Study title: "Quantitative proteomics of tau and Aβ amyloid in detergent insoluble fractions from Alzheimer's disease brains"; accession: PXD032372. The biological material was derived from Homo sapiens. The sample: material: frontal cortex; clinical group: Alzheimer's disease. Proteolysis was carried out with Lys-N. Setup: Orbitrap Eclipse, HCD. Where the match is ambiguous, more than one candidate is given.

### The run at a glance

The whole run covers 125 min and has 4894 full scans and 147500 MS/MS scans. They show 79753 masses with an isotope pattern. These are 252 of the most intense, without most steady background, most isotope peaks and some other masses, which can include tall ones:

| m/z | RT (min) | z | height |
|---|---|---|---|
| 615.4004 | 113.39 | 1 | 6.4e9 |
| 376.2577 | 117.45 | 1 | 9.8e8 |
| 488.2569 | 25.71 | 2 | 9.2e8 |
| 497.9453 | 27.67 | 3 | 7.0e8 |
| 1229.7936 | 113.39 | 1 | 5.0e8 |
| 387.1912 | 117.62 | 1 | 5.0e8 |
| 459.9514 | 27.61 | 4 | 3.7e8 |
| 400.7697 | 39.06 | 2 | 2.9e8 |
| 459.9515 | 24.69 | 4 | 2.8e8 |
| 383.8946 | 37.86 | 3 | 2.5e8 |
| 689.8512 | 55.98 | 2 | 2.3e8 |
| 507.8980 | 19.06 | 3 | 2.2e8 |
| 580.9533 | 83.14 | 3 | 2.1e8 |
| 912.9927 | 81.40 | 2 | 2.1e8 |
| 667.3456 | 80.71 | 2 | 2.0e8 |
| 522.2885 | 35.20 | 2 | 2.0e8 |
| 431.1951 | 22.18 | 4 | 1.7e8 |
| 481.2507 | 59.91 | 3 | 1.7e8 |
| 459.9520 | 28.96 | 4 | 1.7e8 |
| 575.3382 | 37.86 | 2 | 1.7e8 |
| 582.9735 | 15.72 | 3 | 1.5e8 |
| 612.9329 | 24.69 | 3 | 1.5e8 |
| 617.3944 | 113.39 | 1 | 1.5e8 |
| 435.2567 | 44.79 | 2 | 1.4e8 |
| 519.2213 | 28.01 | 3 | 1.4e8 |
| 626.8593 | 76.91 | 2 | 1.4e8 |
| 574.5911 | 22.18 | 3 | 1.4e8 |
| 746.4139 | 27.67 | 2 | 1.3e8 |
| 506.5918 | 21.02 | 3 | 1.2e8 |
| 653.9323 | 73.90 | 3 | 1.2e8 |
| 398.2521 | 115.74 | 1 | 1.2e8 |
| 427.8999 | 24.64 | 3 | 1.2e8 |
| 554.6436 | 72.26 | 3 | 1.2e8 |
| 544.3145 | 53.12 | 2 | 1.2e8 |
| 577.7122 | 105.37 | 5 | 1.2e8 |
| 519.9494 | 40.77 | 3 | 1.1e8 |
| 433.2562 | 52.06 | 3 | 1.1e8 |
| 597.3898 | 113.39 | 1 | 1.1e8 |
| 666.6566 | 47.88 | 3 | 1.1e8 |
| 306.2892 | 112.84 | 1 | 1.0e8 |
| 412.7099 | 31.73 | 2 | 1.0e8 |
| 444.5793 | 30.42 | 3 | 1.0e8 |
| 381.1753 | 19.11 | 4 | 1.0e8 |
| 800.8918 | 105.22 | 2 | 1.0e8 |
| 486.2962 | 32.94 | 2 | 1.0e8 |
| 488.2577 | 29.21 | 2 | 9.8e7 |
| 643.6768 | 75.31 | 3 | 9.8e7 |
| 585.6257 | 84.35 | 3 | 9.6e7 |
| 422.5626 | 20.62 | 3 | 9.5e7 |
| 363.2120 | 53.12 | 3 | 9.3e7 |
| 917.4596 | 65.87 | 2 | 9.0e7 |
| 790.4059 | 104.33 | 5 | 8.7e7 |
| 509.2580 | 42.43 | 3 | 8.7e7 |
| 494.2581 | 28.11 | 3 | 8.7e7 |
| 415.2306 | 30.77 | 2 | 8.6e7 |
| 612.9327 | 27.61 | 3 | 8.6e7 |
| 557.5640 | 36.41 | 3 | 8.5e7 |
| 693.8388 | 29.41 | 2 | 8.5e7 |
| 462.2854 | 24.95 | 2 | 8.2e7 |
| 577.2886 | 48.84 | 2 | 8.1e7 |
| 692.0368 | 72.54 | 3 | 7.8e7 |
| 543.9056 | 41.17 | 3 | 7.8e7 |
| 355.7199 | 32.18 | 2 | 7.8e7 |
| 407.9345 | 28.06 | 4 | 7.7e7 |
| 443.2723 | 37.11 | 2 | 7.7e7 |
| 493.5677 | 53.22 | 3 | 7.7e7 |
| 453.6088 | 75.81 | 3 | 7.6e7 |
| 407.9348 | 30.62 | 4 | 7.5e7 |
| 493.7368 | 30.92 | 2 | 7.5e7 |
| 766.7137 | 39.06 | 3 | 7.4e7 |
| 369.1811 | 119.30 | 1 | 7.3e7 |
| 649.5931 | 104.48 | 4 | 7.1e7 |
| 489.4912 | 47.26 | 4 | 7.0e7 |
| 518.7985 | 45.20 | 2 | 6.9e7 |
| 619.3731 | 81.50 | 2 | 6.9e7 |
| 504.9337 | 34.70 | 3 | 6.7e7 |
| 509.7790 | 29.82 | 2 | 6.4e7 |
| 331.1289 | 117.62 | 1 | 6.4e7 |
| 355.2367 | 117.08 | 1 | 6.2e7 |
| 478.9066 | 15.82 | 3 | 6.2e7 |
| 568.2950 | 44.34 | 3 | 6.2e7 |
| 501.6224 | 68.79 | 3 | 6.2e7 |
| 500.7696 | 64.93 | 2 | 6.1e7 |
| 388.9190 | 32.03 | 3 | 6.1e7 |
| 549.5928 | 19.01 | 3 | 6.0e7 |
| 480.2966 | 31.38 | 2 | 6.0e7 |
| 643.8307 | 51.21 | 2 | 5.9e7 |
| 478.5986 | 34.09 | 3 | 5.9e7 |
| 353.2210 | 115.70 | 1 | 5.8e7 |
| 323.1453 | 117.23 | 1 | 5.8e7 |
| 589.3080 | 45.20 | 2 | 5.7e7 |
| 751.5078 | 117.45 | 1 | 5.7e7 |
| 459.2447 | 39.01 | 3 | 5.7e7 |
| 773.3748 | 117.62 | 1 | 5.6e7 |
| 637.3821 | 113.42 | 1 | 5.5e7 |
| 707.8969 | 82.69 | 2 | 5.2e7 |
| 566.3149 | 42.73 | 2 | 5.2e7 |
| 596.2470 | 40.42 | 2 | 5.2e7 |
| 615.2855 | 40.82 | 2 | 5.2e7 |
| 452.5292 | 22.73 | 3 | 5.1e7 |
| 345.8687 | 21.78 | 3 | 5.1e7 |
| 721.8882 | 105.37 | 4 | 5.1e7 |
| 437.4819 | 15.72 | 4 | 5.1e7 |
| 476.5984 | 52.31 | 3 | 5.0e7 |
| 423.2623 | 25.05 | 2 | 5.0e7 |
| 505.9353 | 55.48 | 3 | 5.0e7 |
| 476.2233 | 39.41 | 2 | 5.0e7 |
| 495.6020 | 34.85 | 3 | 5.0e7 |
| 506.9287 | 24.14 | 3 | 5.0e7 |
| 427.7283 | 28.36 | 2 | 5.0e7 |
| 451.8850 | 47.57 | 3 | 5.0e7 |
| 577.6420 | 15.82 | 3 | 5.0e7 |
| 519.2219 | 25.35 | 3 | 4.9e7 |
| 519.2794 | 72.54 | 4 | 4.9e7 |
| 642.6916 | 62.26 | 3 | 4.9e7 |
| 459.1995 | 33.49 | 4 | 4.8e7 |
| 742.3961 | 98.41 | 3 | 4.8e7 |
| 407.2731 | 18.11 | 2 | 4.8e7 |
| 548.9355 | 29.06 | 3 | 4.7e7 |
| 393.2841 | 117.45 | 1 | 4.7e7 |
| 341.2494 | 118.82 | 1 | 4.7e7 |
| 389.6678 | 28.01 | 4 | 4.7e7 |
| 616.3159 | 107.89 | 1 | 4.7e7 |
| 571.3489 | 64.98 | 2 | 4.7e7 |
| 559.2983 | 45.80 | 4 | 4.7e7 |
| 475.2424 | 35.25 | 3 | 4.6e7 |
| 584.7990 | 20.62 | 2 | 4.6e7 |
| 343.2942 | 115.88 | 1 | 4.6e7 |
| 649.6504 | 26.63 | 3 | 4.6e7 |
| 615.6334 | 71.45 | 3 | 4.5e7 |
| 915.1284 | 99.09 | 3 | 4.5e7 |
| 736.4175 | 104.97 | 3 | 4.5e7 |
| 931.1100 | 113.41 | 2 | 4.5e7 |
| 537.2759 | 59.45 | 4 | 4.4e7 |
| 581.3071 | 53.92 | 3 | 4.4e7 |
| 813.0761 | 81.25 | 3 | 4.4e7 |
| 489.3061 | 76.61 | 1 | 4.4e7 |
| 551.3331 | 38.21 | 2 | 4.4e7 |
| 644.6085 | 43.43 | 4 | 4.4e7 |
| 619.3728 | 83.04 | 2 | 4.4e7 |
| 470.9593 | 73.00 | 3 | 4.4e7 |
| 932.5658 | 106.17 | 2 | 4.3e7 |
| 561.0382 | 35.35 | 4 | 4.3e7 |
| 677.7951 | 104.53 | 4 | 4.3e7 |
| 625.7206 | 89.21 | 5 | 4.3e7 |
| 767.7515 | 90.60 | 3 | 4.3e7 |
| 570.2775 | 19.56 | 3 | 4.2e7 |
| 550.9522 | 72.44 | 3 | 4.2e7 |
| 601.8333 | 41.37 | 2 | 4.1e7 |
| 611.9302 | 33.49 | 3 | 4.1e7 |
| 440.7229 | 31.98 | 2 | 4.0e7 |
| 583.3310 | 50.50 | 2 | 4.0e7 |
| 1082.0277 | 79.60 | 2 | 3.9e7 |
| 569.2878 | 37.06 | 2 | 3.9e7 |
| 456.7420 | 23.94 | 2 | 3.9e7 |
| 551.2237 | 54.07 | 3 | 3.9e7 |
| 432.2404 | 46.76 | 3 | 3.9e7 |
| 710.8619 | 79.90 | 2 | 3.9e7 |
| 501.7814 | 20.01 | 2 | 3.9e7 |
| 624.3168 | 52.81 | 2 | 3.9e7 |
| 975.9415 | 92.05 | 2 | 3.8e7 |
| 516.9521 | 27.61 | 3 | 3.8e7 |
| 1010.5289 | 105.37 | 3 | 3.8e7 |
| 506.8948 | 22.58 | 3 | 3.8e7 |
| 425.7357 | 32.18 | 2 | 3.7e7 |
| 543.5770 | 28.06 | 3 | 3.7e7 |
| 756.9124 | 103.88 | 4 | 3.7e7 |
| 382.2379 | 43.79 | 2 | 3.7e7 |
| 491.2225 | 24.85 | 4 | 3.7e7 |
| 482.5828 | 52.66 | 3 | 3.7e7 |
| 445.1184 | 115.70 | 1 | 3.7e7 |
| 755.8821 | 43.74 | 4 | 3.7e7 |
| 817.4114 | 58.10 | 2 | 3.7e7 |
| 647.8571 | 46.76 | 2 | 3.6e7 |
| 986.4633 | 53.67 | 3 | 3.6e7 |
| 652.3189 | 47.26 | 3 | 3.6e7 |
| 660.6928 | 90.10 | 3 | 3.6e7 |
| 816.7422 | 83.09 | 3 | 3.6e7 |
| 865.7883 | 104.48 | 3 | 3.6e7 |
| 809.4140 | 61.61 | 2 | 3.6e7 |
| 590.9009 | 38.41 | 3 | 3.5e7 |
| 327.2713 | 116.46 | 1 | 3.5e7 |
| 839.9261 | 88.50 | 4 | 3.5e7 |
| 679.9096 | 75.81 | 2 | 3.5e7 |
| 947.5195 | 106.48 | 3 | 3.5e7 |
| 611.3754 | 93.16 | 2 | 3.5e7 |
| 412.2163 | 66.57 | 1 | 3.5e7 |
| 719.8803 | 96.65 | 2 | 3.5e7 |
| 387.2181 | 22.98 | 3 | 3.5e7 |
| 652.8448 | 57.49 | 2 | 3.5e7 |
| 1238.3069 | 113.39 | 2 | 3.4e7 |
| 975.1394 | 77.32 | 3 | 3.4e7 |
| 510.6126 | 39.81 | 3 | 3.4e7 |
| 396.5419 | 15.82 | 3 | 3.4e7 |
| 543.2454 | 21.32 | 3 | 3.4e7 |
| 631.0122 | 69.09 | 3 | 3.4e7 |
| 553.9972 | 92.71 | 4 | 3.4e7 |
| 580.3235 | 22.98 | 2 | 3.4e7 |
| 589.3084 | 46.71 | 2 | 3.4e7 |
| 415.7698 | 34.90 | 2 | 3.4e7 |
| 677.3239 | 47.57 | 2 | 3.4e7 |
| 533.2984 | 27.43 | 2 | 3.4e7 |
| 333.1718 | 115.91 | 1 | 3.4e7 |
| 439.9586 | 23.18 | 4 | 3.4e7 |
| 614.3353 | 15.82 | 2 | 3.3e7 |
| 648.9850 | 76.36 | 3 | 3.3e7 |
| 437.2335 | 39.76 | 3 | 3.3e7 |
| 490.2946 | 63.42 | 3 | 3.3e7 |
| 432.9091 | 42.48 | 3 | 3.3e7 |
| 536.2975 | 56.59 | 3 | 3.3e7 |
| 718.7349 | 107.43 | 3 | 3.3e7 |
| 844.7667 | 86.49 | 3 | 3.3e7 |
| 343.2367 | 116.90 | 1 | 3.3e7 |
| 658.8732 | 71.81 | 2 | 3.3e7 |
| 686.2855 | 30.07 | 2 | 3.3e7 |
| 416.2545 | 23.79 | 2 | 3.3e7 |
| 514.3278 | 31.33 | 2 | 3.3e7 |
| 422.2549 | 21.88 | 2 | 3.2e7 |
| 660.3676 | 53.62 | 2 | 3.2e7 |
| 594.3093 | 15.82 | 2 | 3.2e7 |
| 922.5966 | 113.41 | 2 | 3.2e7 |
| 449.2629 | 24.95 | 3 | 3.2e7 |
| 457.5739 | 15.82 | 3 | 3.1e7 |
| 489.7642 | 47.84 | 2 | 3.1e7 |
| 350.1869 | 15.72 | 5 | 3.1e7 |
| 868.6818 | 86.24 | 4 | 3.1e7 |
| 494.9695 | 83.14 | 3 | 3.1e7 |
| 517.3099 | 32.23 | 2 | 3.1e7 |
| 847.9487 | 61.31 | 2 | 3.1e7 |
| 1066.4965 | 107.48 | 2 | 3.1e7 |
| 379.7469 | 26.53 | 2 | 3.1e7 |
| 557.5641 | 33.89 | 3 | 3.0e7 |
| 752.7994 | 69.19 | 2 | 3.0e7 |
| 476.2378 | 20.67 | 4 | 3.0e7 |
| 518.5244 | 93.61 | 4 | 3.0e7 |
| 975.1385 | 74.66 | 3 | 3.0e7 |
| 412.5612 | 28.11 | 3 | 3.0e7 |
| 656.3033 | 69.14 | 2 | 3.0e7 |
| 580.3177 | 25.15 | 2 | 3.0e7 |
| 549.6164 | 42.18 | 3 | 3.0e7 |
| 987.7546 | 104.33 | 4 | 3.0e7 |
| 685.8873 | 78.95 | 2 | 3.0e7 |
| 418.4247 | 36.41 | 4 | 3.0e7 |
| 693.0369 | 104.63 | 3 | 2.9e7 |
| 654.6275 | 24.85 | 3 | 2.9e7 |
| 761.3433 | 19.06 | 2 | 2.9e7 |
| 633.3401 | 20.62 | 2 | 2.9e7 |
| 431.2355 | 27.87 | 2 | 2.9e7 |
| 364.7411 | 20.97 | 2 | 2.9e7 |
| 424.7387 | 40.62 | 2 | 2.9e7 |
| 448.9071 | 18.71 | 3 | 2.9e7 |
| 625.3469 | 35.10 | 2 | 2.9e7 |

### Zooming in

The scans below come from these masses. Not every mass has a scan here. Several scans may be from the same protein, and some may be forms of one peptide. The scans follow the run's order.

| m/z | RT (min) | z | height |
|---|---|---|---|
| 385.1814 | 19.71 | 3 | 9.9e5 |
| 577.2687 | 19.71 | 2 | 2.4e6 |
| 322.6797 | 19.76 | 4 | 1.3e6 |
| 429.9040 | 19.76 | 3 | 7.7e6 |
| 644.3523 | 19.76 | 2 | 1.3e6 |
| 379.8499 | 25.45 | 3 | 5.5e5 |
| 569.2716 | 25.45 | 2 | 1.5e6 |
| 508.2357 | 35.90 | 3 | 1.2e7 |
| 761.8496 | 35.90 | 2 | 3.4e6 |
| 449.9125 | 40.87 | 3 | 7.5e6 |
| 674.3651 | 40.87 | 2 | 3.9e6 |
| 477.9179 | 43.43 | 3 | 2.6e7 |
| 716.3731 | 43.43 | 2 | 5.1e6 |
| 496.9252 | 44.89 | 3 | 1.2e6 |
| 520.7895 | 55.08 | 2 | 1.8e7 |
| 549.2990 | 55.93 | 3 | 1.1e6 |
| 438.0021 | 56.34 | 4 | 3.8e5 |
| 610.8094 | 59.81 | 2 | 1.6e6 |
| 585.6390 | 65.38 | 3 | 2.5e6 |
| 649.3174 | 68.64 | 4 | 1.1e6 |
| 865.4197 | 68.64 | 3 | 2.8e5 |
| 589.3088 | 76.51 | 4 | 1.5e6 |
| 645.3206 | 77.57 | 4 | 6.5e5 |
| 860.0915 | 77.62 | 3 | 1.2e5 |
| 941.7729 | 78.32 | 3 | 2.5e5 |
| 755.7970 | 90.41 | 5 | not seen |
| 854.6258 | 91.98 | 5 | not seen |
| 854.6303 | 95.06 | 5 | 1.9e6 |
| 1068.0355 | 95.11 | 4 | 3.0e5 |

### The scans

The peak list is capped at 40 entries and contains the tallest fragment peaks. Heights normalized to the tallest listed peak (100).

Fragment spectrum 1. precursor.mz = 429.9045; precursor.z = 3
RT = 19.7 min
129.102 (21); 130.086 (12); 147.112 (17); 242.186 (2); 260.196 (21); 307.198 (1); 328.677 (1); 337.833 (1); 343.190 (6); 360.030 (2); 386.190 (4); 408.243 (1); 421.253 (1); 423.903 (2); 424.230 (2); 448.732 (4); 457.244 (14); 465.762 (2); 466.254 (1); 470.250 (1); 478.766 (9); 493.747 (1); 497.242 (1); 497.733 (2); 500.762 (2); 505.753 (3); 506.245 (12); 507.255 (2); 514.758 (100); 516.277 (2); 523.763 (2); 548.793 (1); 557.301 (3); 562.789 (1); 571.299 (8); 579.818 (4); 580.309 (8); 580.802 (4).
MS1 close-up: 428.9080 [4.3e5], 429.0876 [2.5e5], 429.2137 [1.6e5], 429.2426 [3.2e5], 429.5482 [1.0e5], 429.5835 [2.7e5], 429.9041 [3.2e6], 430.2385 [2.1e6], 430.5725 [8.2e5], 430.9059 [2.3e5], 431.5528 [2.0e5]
Peak labels: y1 +K = 147.112, y2 +L = 260.196, y9^2 = 580.309, b5^2 = 343.190, b7^2 +LD = 457.244, b8^2 +D = 514.758, b9^2 +L = 571.299, y1-H2O = 129.102, y1-NH3 = 130.086, y2-H2O = 242.186, b7-NH3^2 = 448.732, b8-H2O^2 = 505.753, b8-NH3^2 = 506.245, b9-NH3^2 = 562.789, precursor-H2O^3 = 423.903, precursor-NH3^3 = 424.230
ID: KERRDLDDLK - 99%

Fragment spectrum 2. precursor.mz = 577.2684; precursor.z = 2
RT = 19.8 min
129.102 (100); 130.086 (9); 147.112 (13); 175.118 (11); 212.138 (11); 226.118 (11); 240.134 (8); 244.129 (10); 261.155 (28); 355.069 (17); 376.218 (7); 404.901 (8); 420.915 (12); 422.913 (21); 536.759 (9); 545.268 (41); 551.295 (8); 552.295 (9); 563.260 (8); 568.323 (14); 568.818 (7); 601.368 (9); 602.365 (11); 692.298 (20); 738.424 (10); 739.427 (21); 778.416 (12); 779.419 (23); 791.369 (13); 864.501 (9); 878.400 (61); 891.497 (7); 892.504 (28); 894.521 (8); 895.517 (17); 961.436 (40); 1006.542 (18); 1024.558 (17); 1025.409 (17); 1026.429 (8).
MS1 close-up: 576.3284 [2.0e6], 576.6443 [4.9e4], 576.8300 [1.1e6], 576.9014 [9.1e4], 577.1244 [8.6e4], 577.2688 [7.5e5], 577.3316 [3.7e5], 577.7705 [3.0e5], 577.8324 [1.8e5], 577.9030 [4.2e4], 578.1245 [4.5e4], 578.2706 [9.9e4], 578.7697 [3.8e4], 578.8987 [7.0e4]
Peak labels: y1 +R = 175.118, y4 +EVC[+57.0215] = 563.260, y5 +E = 692.298, y6 +V = 791.369, y7 +S = 878.400, y8-CH4SO = 961.436, b2-CH4SO = 212.138, precursor-CH4SO^2 = 545.268
ID: KM[+15.9949]SVEEVC[+57.0215]R - 99%
Probably co-isolated: KEGVHGGLINK (2+), giving y1 = 147.112, y2 = 261.155, b5 = 551.295, y6 = 601.368, y7 = 738.424, b8 = 778.416, b9 = 891.497

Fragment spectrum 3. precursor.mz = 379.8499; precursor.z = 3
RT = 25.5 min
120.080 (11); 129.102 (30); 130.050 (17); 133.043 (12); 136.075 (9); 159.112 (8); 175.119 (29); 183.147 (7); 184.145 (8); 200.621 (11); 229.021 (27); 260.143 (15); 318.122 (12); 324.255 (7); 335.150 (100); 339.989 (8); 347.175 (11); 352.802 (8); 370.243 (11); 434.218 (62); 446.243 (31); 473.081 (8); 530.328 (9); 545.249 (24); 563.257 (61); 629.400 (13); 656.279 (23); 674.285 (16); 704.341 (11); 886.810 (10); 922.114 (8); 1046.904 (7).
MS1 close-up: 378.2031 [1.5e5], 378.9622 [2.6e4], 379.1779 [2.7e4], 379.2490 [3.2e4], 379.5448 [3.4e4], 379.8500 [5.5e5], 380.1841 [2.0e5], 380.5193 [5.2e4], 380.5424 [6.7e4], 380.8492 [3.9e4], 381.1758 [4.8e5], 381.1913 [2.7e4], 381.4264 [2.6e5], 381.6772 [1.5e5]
Peak labels: y1 +R = 175.119, y2 +C[+57.0215] = 335.150, y3 +V = 434.218, y4 +E = 563.257, b2 +KM = 260.143, b3 +S = 347.175, b4 +V = 446.243, y2-NH3 = 318.122, y4-H2O = 545.249, C(cam) immonium = 133.043
ID: KMSVEEVC[+57.0215]R - 99%

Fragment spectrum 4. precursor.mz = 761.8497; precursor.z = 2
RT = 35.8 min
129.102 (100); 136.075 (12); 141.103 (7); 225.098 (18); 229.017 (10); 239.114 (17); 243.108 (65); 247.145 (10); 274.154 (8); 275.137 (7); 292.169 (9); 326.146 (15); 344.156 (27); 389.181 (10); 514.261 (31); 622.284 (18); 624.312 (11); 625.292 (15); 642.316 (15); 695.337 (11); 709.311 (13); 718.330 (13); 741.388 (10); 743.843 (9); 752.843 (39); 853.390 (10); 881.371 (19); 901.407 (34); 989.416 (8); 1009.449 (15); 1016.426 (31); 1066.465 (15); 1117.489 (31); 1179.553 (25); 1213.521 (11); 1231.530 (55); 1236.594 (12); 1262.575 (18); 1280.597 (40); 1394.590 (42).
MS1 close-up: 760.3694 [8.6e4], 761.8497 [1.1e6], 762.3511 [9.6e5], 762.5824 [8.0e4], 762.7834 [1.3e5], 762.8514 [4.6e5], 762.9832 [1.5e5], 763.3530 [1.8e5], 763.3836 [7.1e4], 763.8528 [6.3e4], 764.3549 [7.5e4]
Peak labels: y2 +HS = 243.108, y3 +T = 344.156, y5 +GL = 514.261, y6 +Q = 642.316, y7 +V = 741.388, y8 +C[+57.0215] = 901.407, y10 +TD = 1117.489, y11 +N = 1231.530, y12 +Y = 1394.590, b2 +KY = 292.169, b5 +NTD = 622.284, b7 +C[+57.0215]V = 881.371, b8 +Q = 1009.449, b9 +G = 1066.465, b10 +L = 1179.553, b11 +T = 1280.597, y2-H2O = 225.098, y3-H2O = 326.146, y6-H2O = 624.312, y6-NH3 = 625.292, y11-H2O = 1213.521, b2-H2O = 274.154, b2-NH3 = 275.137, b3-NH3 = 389.181, b11-H2O = 1262.575, a7 = 853.390, precursor-H2O^2 = 752.843, TH internal = 239.114, Y immonium = 136.075
ID: KYNTDC[+57.0215]VQGLTHS - 99%

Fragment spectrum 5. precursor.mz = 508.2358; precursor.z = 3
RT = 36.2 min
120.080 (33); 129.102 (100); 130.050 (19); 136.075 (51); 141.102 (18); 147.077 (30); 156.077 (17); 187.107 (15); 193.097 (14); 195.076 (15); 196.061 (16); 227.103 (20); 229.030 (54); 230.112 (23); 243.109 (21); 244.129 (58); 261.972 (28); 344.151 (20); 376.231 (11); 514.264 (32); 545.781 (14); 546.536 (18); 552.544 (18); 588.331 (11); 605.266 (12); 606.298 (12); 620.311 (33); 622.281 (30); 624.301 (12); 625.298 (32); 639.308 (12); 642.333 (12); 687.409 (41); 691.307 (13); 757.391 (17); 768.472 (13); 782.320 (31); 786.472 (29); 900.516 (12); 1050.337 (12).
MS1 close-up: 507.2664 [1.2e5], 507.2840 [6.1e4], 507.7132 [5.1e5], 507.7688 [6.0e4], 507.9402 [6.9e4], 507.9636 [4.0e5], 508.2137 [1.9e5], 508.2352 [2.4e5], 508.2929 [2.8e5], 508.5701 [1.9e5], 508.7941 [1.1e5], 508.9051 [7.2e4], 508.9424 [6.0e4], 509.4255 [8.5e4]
Same neutral mass as scan 4, at another charge and at about the same time. The peaks in common include that scan's b5, y2, y3 and y5.
Peak labels: y2 +HS = 243.109, y3 +T = 344.151, y5 +GL = 514.264, b5 = 622.281, b6 +C[+57.0215] = 782.320, y6-H2O = 624.301, y6-NH3 = 625.298, b5-NH3 = 605.266, Y immonium = 136.075
ID: KYNTDC[+57.0215]VQGLTHS - 90%

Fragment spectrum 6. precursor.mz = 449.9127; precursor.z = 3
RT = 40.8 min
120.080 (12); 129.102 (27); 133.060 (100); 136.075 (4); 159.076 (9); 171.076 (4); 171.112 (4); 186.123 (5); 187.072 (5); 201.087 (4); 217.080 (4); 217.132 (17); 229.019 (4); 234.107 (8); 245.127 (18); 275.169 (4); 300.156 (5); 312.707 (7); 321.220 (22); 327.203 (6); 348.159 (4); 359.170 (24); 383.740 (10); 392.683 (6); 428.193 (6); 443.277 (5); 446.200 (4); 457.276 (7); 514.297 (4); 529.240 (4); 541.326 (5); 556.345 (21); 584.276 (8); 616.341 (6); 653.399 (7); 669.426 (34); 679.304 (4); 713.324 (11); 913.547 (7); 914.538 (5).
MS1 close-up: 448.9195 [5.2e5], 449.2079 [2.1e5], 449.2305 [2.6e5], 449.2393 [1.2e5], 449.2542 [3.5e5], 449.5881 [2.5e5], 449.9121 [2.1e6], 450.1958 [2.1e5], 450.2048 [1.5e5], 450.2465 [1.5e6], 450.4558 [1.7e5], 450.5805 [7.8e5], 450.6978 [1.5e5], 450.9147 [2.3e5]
Peak labels: y1 +N = 133.060, y2 +T = 234.107, y6 = 679.304, b2^2 +KK = 129.102, b5 +VAE = 556.345, b6 +I = 669.426, b7^2 +P = 383.740, b8 +F = 913.547, b8^2 = 457.276, b9^2 +N = 514.297, y2-NH3 = 217.080, VA internal = 171.112, AE internal = 201.087, PF-CO internal = 217.132, PF internal = 245.127, VAE internal = 300.156, PFN internal = 359.170, PFNS internal = 446.200, F immonium = 120.080
ID: KKVAEIPFNSTN - 99%

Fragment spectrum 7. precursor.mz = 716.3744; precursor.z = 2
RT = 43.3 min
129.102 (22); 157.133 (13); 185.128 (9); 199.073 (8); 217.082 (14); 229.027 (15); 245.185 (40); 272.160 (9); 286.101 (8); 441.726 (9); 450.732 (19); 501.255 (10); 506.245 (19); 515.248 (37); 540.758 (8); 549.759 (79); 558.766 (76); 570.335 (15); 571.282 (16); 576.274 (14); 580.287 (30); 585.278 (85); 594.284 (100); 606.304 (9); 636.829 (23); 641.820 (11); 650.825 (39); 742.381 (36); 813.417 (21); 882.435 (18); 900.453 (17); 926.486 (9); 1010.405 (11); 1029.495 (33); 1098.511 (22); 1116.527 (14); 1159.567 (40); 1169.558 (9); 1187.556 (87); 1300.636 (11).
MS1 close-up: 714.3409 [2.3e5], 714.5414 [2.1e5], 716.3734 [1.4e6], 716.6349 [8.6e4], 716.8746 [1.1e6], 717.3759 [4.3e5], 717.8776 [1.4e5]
Peak labels: y2 +LL = 245.185, b5 = 570.335, b7 +GD = 742.381, b8 +A = 813.417, b9 +S = 900.453, b9^2 = 450.732, b10 +E = 1029.495, b10^2 = 515.248, b11 +S = 1116.527, b11^2 = 558.766, b12 +A = 1187.556, b12^2 = 594.284, b13 +L = 1300.636, b13^2 = 650.825, b9-H2O = 882.435, b9-H2O^2 = 441.726, b10-H2O^2 = 506.245, b11-H2O = 1098.511, b11-H2O^2 = 549.759, b12-H2O = 1169.558, b12-H2O^2 = 585.278, b13-H2O^2 = 641.820, a12 = 1159.567, AL-CO internal = 157.133, AL internal = 185.128, SE internal = 217.082, SAL internal = 272.160
ID: KRDVAGDASESALL - 99%

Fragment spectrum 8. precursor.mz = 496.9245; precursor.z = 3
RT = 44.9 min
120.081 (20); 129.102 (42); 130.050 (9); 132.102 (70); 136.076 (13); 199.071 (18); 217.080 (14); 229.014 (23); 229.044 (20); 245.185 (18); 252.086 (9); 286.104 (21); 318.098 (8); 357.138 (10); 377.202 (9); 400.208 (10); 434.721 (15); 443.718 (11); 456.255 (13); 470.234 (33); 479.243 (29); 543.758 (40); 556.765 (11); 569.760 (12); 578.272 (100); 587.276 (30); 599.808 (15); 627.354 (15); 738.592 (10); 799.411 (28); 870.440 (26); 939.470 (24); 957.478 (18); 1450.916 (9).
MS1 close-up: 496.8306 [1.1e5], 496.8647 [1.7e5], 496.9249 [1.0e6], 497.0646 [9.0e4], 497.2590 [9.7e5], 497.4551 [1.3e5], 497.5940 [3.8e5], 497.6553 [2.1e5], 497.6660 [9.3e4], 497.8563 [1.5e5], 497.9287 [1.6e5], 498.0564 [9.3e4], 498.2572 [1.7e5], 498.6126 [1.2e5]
Peak labels: y1 +L = 132.102, y2 +L = 245.185, b5 = 627.354, b7 +GD = 799.411, b7^2 = 400.208, b8 +A = 870.440, b9 +S = 957.478, b9^2 = 479.243, b10^2 +E = 543.758, b11^2 +S = 587.276, b9-H2O = 939.470, b9-H2O^2 = 470.234, b11-H2O^2 = 578.272, SE-H2O internal = 199.071, SE internal = 217.080
ID: KRD[+57.0215]VAGDASESALL - 45%; or KRDVAGD[+57.0215]ASESALL - 20%

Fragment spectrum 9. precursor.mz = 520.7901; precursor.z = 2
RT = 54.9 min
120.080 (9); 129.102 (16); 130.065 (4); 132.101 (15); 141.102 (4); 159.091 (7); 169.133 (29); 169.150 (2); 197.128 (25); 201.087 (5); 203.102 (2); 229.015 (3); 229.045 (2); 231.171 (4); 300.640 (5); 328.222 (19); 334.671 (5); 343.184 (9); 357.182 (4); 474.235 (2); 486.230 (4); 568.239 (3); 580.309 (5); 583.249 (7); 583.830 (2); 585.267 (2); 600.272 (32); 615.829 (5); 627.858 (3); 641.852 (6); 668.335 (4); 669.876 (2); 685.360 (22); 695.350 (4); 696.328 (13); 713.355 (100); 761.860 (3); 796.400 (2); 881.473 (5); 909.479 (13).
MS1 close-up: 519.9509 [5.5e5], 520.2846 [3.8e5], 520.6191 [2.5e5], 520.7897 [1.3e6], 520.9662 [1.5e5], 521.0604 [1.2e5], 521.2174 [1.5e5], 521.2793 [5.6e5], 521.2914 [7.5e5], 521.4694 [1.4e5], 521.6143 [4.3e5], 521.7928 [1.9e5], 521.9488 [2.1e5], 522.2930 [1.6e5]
Peak labels: y1 +L = 132.101, y2 +V = 231.171, y3 +P = 328.222, b5 = 486.230, b6 +N = 600.272, b6^2 = 300.640, b7 +I = 713.355, b7^2 = 357.182, b9 +PV = 909.479, b6-NH3 = 583.249, b7-H2O = 695.350, b7-NH3 = 696.328, a7 = 685.360, PV-CO internal = 169.133, PV internal = 197.128
ID: KGGQDNIPVL - 99%

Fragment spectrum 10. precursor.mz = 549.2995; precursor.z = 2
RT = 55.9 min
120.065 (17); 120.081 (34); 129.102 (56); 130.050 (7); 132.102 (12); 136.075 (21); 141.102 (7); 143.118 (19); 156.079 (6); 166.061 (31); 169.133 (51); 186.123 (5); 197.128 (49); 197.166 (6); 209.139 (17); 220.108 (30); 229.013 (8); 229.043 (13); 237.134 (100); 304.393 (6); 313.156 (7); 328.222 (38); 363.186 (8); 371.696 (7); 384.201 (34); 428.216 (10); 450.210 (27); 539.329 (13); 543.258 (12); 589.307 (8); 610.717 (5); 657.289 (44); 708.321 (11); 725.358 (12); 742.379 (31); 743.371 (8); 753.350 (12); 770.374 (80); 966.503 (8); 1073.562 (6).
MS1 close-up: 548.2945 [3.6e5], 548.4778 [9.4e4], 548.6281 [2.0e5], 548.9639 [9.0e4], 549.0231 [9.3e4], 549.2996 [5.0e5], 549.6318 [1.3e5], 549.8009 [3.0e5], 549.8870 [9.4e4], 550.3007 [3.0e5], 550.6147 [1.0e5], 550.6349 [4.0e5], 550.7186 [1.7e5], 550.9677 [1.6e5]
Peak labels: y1 +L = 132.102, y3 +PV = 328.222, b2 +KG = 186.123, b5 +GQD[+57.0215] = 543.258, b6 +N = 657.289, b7 +I = 770.374, b9 +PV = 966.503, b7-NH3 = 753.350, a7 = 742.379
ID: KGGQD[+57.0215]NIPVL - 40%; or [+57.0215]-KGGQDNIPVL - 15%; or K[+57.0215]GGQDNIPVL - 15%

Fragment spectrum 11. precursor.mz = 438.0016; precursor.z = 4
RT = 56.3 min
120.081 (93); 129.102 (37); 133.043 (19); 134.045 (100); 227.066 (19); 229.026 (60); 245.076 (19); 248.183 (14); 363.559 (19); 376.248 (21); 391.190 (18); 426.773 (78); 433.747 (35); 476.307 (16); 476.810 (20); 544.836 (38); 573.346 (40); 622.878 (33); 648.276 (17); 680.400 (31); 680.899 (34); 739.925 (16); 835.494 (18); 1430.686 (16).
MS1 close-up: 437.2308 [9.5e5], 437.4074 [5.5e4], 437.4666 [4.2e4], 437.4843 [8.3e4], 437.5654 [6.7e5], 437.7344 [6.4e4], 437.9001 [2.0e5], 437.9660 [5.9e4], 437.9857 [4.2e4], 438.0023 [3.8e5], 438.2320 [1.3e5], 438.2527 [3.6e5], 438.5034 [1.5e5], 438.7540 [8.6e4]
Peak labels: y7^2 = 426.773, y8^2 +V = 476.307, y9^2 +H = 544.836, y9^3 = 363.559, y10^2 +G = 573.346, y11^2 +V = 622.878, y12^2 +D = 680.400, precursor-NH3^4 = 433.747, F immonium = 120.081, y12^2 M+1 = 680.899
ID: KNFDVGHVPIRLPRT - 90%

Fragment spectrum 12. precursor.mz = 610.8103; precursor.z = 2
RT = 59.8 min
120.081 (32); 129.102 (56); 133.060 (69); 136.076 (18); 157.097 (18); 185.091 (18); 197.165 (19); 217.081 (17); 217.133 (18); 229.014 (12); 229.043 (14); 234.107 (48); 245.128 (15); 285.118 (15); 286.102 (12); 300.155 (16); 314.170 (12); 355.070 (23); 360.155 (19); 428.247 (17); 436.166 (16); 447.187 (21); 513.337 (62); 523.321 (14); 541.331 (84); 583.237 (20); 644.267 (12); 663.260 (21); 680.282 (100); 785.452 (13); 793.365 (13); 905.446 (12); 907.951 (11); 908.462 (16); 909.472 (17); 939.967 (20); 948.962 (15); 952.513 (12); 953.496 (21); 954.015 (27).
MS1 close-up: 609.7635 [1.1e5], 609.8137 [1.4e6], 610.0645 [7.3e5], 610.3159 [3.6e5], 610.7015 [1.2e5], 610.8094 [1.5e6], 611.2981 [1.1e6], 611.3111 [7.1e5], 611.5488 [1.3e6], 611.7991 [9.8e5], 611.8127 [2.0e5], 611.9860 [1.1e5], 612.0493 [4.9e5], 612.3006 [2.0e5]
Peak labels: y1 +N = 133.060, y2 +T = 234.107, y4 +N[+0.9840]S = 436.166, y5 +F = 583.237, y6 +P = 680.282, y7 +I = 793.365, b4 = 428.247, b5 +I = 541.331, b7 +PF = 785.452, y2-NH3 = 217.081, y6-NH3 = 663.260, b5-H2O = 523.321, a5 = 513.337, PF-CO internal = 217.133, PF internal = 245.128, VAE internal = 300.155, AEI internal = 314.170, PFN[+0.9840] internal = 360.155, PFN[+0.9840]S internal = 447.187, F immonium = 120.081
ID: KVAEIPFN[+0.9840]STN - 95%

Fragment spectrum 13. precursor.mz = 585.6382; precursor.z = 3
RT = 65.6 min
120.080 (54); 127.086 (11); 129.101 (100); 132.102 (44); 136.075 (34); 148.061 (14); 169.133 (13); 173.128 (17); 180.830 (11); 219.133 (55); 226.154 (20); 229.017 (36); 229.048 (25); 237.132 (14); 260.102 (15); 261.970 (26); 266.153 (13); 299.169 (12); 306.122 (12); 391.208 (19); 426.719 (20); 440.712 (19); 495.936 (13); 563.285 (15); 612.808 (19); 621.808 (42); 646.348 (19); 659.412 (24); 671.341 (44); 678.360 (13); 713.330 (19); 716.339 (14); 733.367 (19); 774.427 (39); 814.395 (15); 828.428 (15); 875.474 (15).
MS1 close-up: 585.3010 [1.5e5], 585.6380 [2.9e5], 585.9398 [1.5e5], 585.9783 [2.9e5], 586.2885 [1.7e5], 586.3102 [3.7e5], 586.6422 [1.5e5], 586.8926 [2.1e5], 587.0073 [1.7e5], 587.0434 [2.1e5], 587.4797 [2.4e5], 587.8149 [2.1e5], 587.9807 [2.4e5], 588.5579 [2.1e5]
Peak labels: none
ID: unassigned

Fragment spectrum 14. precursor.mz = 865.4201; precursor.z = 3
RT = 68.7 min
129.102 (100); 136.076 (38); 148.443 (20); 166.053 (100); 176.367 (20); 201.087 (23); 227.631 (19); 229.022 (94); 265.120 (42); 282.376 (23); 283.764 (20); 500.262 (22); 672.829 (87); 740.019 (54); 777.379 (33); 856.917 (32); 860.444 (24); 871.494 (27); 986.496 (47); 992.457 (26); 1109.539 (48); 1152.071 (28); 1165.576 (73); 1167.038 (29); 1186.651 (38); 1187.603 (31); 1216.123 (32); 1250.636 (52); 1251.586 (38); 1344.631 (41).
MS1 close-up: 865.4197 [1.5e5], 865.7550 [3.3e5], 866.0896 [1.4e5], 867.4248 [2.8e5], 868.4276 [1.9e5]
Peak labels: y1 +M[+15.9949] = 166.053, y2 +V = 265.120, y10 = 1250.636, y19^2 = 1152.071, b8^2 = 500.262, b11 +TED = 1344.631, b11^2 = 672.829, b19^2 = 1165.576, Y immonium = 136.076
ID: KYQLSIHETEDPNDNRYLLVM[+15.9949] - 90%

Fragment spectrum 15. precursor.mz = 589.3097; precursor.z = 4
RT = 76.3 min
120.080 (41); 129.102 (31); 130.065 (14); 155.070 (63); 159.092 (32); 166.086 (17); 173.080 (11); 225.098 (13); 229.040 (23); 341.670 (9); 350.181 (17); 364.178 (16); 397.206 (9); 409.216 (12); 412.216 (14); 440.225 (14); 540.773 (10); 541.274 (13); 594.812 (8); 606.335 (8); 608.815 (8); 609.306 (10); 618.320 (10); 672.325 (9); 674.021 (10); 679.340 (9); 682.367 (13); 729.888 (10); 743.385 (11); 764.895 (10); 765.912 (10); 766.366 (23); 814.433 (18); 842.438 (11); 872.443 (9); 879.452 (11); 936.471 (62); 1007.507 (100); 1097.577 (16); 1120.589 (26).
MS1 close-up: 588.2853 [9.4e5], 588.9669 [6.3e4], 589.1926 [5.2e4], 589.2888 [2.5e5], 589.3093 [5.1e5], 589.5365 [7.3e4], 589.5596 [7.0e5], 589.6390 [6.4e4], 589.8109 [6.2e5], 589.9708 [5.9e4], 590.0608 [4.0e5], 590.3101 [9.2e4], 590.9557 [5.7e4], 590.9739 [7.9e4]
Peak labels: y1 +F = 166.086, y5 = 606.335, y6 +C[+57.0215] = 766.366, y7 +L = 879.452, y8 +G = 936.471, y9 +A = 1007.507, y10 +I = 1120.589, y14^2 = 764.895, y15^2 +V = 814.433, b4 = 440.225, b5 +T = 541.274, b6^2 +W = 364.178, b10 = 1097.577, b11^3 +H = 412.216, b10-NH3^2 = 540.773, b11-H2O^2 = 608.815, b11-NH3^2 = 609.306, b14-NH3^2 = 729.888, SH internal = 225.098, ALSH internal = 409.216, F immonium = 120.080, W immonium = 159.092
ID: KSSHTWVALSHIAGLC[+57.0215]NRAVF - 99%

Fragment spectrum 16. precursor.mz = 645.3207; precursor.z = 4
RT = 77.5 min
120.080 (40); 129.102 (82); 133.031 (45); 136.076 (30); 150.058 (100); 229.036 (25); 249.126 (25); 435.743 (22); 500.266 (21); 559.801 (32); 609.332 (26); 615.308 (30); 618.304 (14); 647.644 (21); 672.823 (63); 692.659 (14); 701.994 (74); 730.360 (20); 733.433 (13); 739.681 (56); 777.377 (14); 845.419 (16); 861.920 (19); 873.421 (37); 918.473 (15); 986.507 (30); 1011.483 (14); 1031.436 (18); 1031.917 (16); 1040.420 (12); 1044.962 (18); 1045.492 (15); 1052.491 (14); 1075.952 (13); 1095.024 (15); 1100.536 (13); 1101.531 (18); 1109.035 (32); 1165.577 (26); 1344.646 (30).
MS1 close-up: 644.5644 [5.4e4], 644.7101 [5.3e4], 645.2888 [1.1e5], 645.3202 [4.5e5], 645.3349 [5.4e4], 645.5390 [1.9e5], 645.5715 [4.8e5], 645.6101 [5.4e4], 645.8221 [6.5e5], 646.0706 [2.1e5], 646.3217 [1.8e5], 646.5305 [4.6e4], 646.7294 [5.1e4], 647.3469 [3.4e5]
Against scan 14, the neutral mass is about 15.98 Da lighter. Shared peaks include scan 14's b8^2, b11, b11^2 and b19^2.
Peak labels: y1 +M = 150.058, y2 +V = 249.126, b6 = 733.433, b7^2 +H = 435.743, b8^2 +E = 500.266, b10^2 +TE = 615.308, b11 +D = 1344.646, b11^2 = 672.823, b16^3 = 647.644, b17^2 +Y = 1052.491, b17^3 = 701.994, b18^2 +L = 1109.035, b18^3 = 739.681, b19^2 +L = 1165.577, b19^3 = 777.377, b18-NH3^2 = 1100.536, Y immonium = 136.076
ID: KYQLSIHETEDPNDNRYLLVM - 99%

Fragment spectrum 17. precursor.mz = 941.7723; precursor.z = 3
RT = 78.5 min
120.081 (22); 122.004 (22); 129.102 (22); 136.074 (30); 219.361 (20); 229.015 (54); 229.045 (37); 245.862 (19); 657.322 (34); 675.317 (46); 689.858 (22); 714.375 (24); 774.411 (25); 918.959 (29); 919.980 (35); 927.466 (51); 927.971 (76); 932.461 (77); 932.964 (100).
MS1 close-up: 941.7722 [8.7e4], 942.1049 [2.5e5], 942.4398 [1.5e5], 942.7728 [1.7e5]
Peak labels: none
ID: unidentified

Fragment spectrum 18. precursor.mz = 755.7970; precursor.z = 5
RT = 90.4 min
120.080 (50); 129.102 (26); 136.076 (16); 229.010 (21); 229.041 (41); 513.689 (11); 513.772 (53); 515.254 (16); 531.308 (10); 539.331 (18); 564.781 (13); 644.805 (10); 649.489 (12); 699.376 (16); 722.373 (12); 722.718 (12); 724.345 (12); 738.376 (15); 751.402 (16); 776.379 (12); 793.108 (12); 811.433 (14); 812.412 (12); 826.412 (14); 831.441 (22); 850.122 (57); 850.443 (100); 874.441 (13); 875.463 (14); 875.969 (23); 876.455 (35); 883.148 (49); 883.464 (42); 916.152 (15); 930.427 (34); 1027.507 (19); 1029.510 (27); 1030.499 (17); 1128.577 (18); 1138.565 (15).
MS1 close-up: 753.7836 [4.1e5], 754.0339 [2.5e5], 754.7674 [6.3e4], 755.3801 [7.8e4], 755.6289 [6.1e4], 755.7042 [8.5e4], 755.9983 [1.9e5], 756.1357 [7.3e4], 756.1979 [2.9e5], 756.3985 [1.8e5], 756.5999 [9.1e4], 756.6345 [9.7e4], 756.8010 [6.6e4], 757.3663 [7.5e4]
Peak labels: y9^2 = 513.772, y24^3 = 850.122, y25^3 +V = 883.148, y26^3 +V = 916.152, b8 = 930.427, b9 +V = 1029.510, b9^2 = 515.254, b10 +V = 1128.577, b10^2 = 564.781, b20^3 = 699.376, y15-H2O^2 = 831.441
ID: KMQVNAEEVVVGDLVEIKGGDRVPADLRIISAHGC[+57.0215] - 60%

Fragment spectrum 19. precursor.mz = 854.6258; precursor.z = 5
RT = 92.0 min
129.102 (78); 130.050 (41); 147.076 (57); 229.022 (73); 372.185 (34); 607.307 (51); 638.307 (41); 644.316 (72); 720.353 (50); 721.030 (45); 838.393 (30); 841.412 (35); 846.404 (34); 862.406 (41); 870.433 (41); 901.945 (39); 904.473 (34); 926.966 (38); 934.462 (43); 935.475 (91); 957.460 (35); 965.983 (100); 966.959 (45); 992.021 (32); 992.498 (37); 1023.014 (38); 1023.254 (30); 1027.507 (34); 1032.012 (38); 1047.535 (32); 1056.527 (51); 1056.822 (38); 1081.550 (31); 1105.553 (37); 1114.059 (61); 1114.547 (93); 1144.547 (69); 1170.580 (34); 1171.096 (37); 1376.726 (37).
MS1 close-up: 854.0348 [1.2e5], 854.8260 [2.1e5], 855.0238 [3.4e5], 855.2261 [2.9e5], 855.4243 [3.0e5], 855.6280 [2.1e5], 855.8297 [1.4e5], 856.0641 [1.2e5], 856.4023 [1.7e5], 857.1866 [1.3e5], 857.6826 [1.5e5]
Peak labels: y1 +Q = 147.076, y3 +PQ = 372.185, y8 = 934.462, y12 = 1376.726, b16^2 = 901.945, b17^2 +Q = 965.983, b17^3 = 644.316, b19^3 +ID = 720.353, b20^2 +E = 1144.547, y1-NH3 = 130.050, y18-NH3^2 = 1047.535, b17-NH3^2 = 957.460
ID: KAC[+57.0215]VIHGTDLKDFTSEQIDEILQNHTEIVFARTSPQQ - 60%

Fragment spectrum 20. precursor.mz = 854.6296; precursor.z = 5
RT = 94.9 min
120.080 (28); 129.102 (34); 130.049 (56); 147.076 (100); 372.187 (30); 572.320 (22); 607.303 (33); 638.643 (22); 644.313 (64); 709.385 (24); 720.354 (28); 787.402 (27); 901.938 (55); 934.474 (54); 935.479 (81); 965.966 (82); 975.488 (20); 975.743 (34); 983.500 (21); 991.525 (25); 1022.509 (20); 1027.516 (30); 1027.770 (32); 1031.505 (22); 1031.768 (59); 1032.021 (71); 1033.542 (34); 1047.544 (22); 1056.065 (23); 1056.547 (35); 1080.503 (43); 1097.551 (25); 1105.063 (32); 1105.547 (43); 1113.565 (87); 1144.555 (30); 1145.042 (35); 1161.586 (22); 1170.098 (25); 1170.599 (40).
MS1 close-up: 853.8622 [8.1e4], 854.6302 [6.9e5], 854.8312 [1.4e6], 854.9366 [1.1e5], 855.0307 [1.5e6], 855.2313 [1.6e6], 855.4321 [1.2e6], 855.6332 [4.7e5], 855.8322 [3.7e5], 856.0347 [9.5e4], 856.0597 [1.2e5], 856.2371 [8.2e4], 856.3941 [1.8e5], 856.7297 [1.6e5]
Peak labels: y1 +Q = 147.076, y3 +PQ = 372.187, y7 = 787.402, y8 +F = 934.474, y9 +V = 1033.542, y17^2 = 991.525, y19^2 +DE = 1113.565, y20^2 +I = 1170.098, b5 = 572.320, b6 +H = 709.385, b16^2 = 901.938, b17^2 +Q = 965.966, b17^3 = 644.313, b18^2 +I = 1022.509, b19^3 +D = 720.354, b20^2 +E = 1144.555, b30^3 = 1161.586, y1-NH3 = 130.049, y18-NH3^2 = 1047.544, F immonium = 120.080, y20^2 M+1 = 1170.599
ID: KAC[+57.0215]VIHGTDLKDFTSEQIDEILQNHTEIVFARTSPQQ - 90%

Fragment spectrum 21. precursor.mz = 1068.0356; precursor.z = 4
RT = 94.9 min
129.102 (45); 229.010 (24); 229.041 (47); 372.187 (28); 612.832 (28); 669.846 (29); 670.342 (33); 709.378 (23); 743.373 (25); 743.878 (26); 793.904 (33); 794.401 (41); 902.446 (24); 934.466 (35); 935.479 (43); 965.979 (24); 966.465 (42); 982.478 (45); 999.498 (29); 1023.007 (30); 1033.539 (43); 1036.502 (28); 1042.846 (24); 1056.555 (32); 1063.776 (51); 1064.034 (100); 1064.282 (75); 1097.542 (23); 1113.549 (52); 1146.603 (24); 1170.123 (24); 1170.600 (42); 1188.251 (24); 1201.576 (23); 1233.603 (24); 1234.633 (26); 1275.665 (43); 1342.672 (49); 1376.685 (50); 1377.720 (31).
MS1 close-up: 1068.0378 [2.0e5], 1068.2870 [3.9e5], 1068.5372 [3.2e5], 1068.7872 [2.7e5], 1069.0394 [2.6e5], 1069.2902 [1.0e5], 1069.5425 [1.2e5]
The same neutral mass as scan 20, at another charge and at about the same time. The peaks in common include that scan's b6, b17^2, y3, y8, y9, y19^2 and y20^2.
Peak labels: y3 +PQQ = 372.187, y8 = 934.466, y9 +V = 1033.539, y11 +EI = 1275.665, y19^2 = 1113.549, y20^2 +I = 1170.123, b6 = 709.378, b9 +GTD = 982.478, b12^2 +LKD = 669.846, b13^2 +F = 743.373, b14^2 +T = 793.904, b17^2 +SEQ = 965.979, precursor-NH3^4 = 1063.776, b12^2 M+1 = 670.342, b13^2 M+1 = 743.878, b14^2 M+1 = 794.401, precursor-NH3^4 M+1 = 1064.034, precursor-NH3^4 M+2 = 1064.282
ID: KAC[+57.0215]VIHGTDLKDFTSEQIDEILQNHTEIVFARTSPQQ - 90%

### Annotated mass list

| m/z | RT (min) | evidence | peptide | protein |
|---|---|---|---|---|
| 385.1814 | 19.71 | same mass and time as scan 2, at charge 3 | KM[+15.9949]SVEEVC[+57.0215]R | ATP1A3 |
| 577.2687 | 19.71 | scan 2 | KM[+15.9949]SVEEVC[+57.0215]R | ATP1A3 |
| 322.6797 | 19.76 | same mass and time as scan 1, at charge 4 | KERRDLDDLK | ATP1A3 |
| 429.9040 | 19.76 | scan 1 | KERRDLDDLK | ATP1A3 |
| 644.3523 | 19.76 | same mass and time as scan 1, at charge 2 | KERRDLDDLK | ATP1A3 |
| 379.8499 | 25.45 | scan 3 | KMSVEEVC[+57.0215]R | ATP1A3 |
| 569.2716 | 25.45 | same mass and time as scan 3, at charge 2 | KMSVEEVC[+57.0215]R | ATP1A3 |
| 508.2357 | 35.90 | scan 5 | KYNTDC[+57.0215]VQGLTHS | ATP1A3 |
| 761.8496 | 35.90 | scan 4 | KYNTDC[+57.0215]VQGLTHS | ATP1A3 |
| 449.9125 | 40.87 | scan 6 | KKVAEIPFNSTN | ATP1A3 |
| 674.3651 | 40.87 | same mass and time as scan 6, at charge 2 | KKVAEIPFNSTN | ATP1A3 |
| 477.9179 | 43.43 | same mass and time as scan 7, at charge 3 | KRDVAGDASESALL | ATP1A3 |
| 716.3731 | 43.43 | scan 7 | KRDVAGDASESALL | ATP1A3 |
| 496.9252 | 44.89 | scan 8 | KRD[+57.0215]VAGDASESALL (only a guess) | ATP1A3, if the peptide is right |
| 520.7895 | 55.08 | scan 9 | KGGQDNIPVL | ATP1A3 |
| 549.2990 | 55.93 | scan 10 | KGGQD[+57.0215]NIPVL (only a guess) | ATP1A3, if the peptide is right |
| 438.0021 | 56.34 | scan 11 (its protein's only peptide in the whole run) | KNFDVGHVPIRLPRT | METAP2 (rests on one peptide) |
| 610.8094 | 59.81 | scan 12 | KVAEIPFN[+0.9840]STN | ATP1A3 (or a close relative) |
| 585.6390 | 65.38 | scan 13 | unknown | - |
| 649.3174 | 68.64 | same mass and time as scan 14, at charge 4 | KYQLSIHETEDPNDNRYLLVM[+15.9949] | ATP1A3 |
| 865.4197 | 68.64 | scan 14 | KYQLSIHETEDPNDNRYLLVM[+15.9949] | ATP1A3 |
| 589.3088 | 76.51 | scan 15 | KSSHTWVALSHIAGLC[+57.0215]NRAVF | ATP1A3 |
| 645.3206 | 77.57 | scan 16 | KYQLSIHETEDPNDNRYLLVM | ATP1A3 |
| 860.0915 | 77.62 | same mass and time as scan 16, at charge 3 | KYQLSIHETEDPNDNRYLLVM | ATP1A3 |
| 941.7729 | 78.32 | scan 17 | unknown | - |
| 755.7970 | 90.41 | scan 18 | KMQVNAEEVVVGDLVEIKGGDRVPADLRIISAHGC[+57.0215] (uncertain) | ATP1A3, if the peptide is right |
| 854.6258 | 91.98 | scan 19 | KAC[+57.0215]VIHGTDLKDFTSEQIDEILQNHTEIVFARTSPQQ (uncertain) | ATP1A3, if the peptide is right |
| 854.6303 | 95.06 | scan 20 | KAC[+57.0215]VIHGTDLKDFTSEQIDEILQNHTEIVFARTSPQQ | ATP1A3 |
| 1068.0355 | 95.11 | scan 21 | KAC[+57.0215]VIHGTDLKDFTSEQIDEILQNHTEIVFARTSPQQ | ATP1A3 |

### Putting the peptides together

- Scans 1, 2, 3, 4, 5, 6, 7, 9, 12, 14, 15, 16, 20 and 21: 10 peptides of Sodium/potassium-transporting ATPase subunit alpha-3 (ATP1A3, P13637). These scans cover residues 17-26, 35-56, 403-447, 465-497 and 651-687 of its 1013 residues. 1 of the peptides could also come from a close relative. Scans 8, 10, 18 and 19 may belong here too.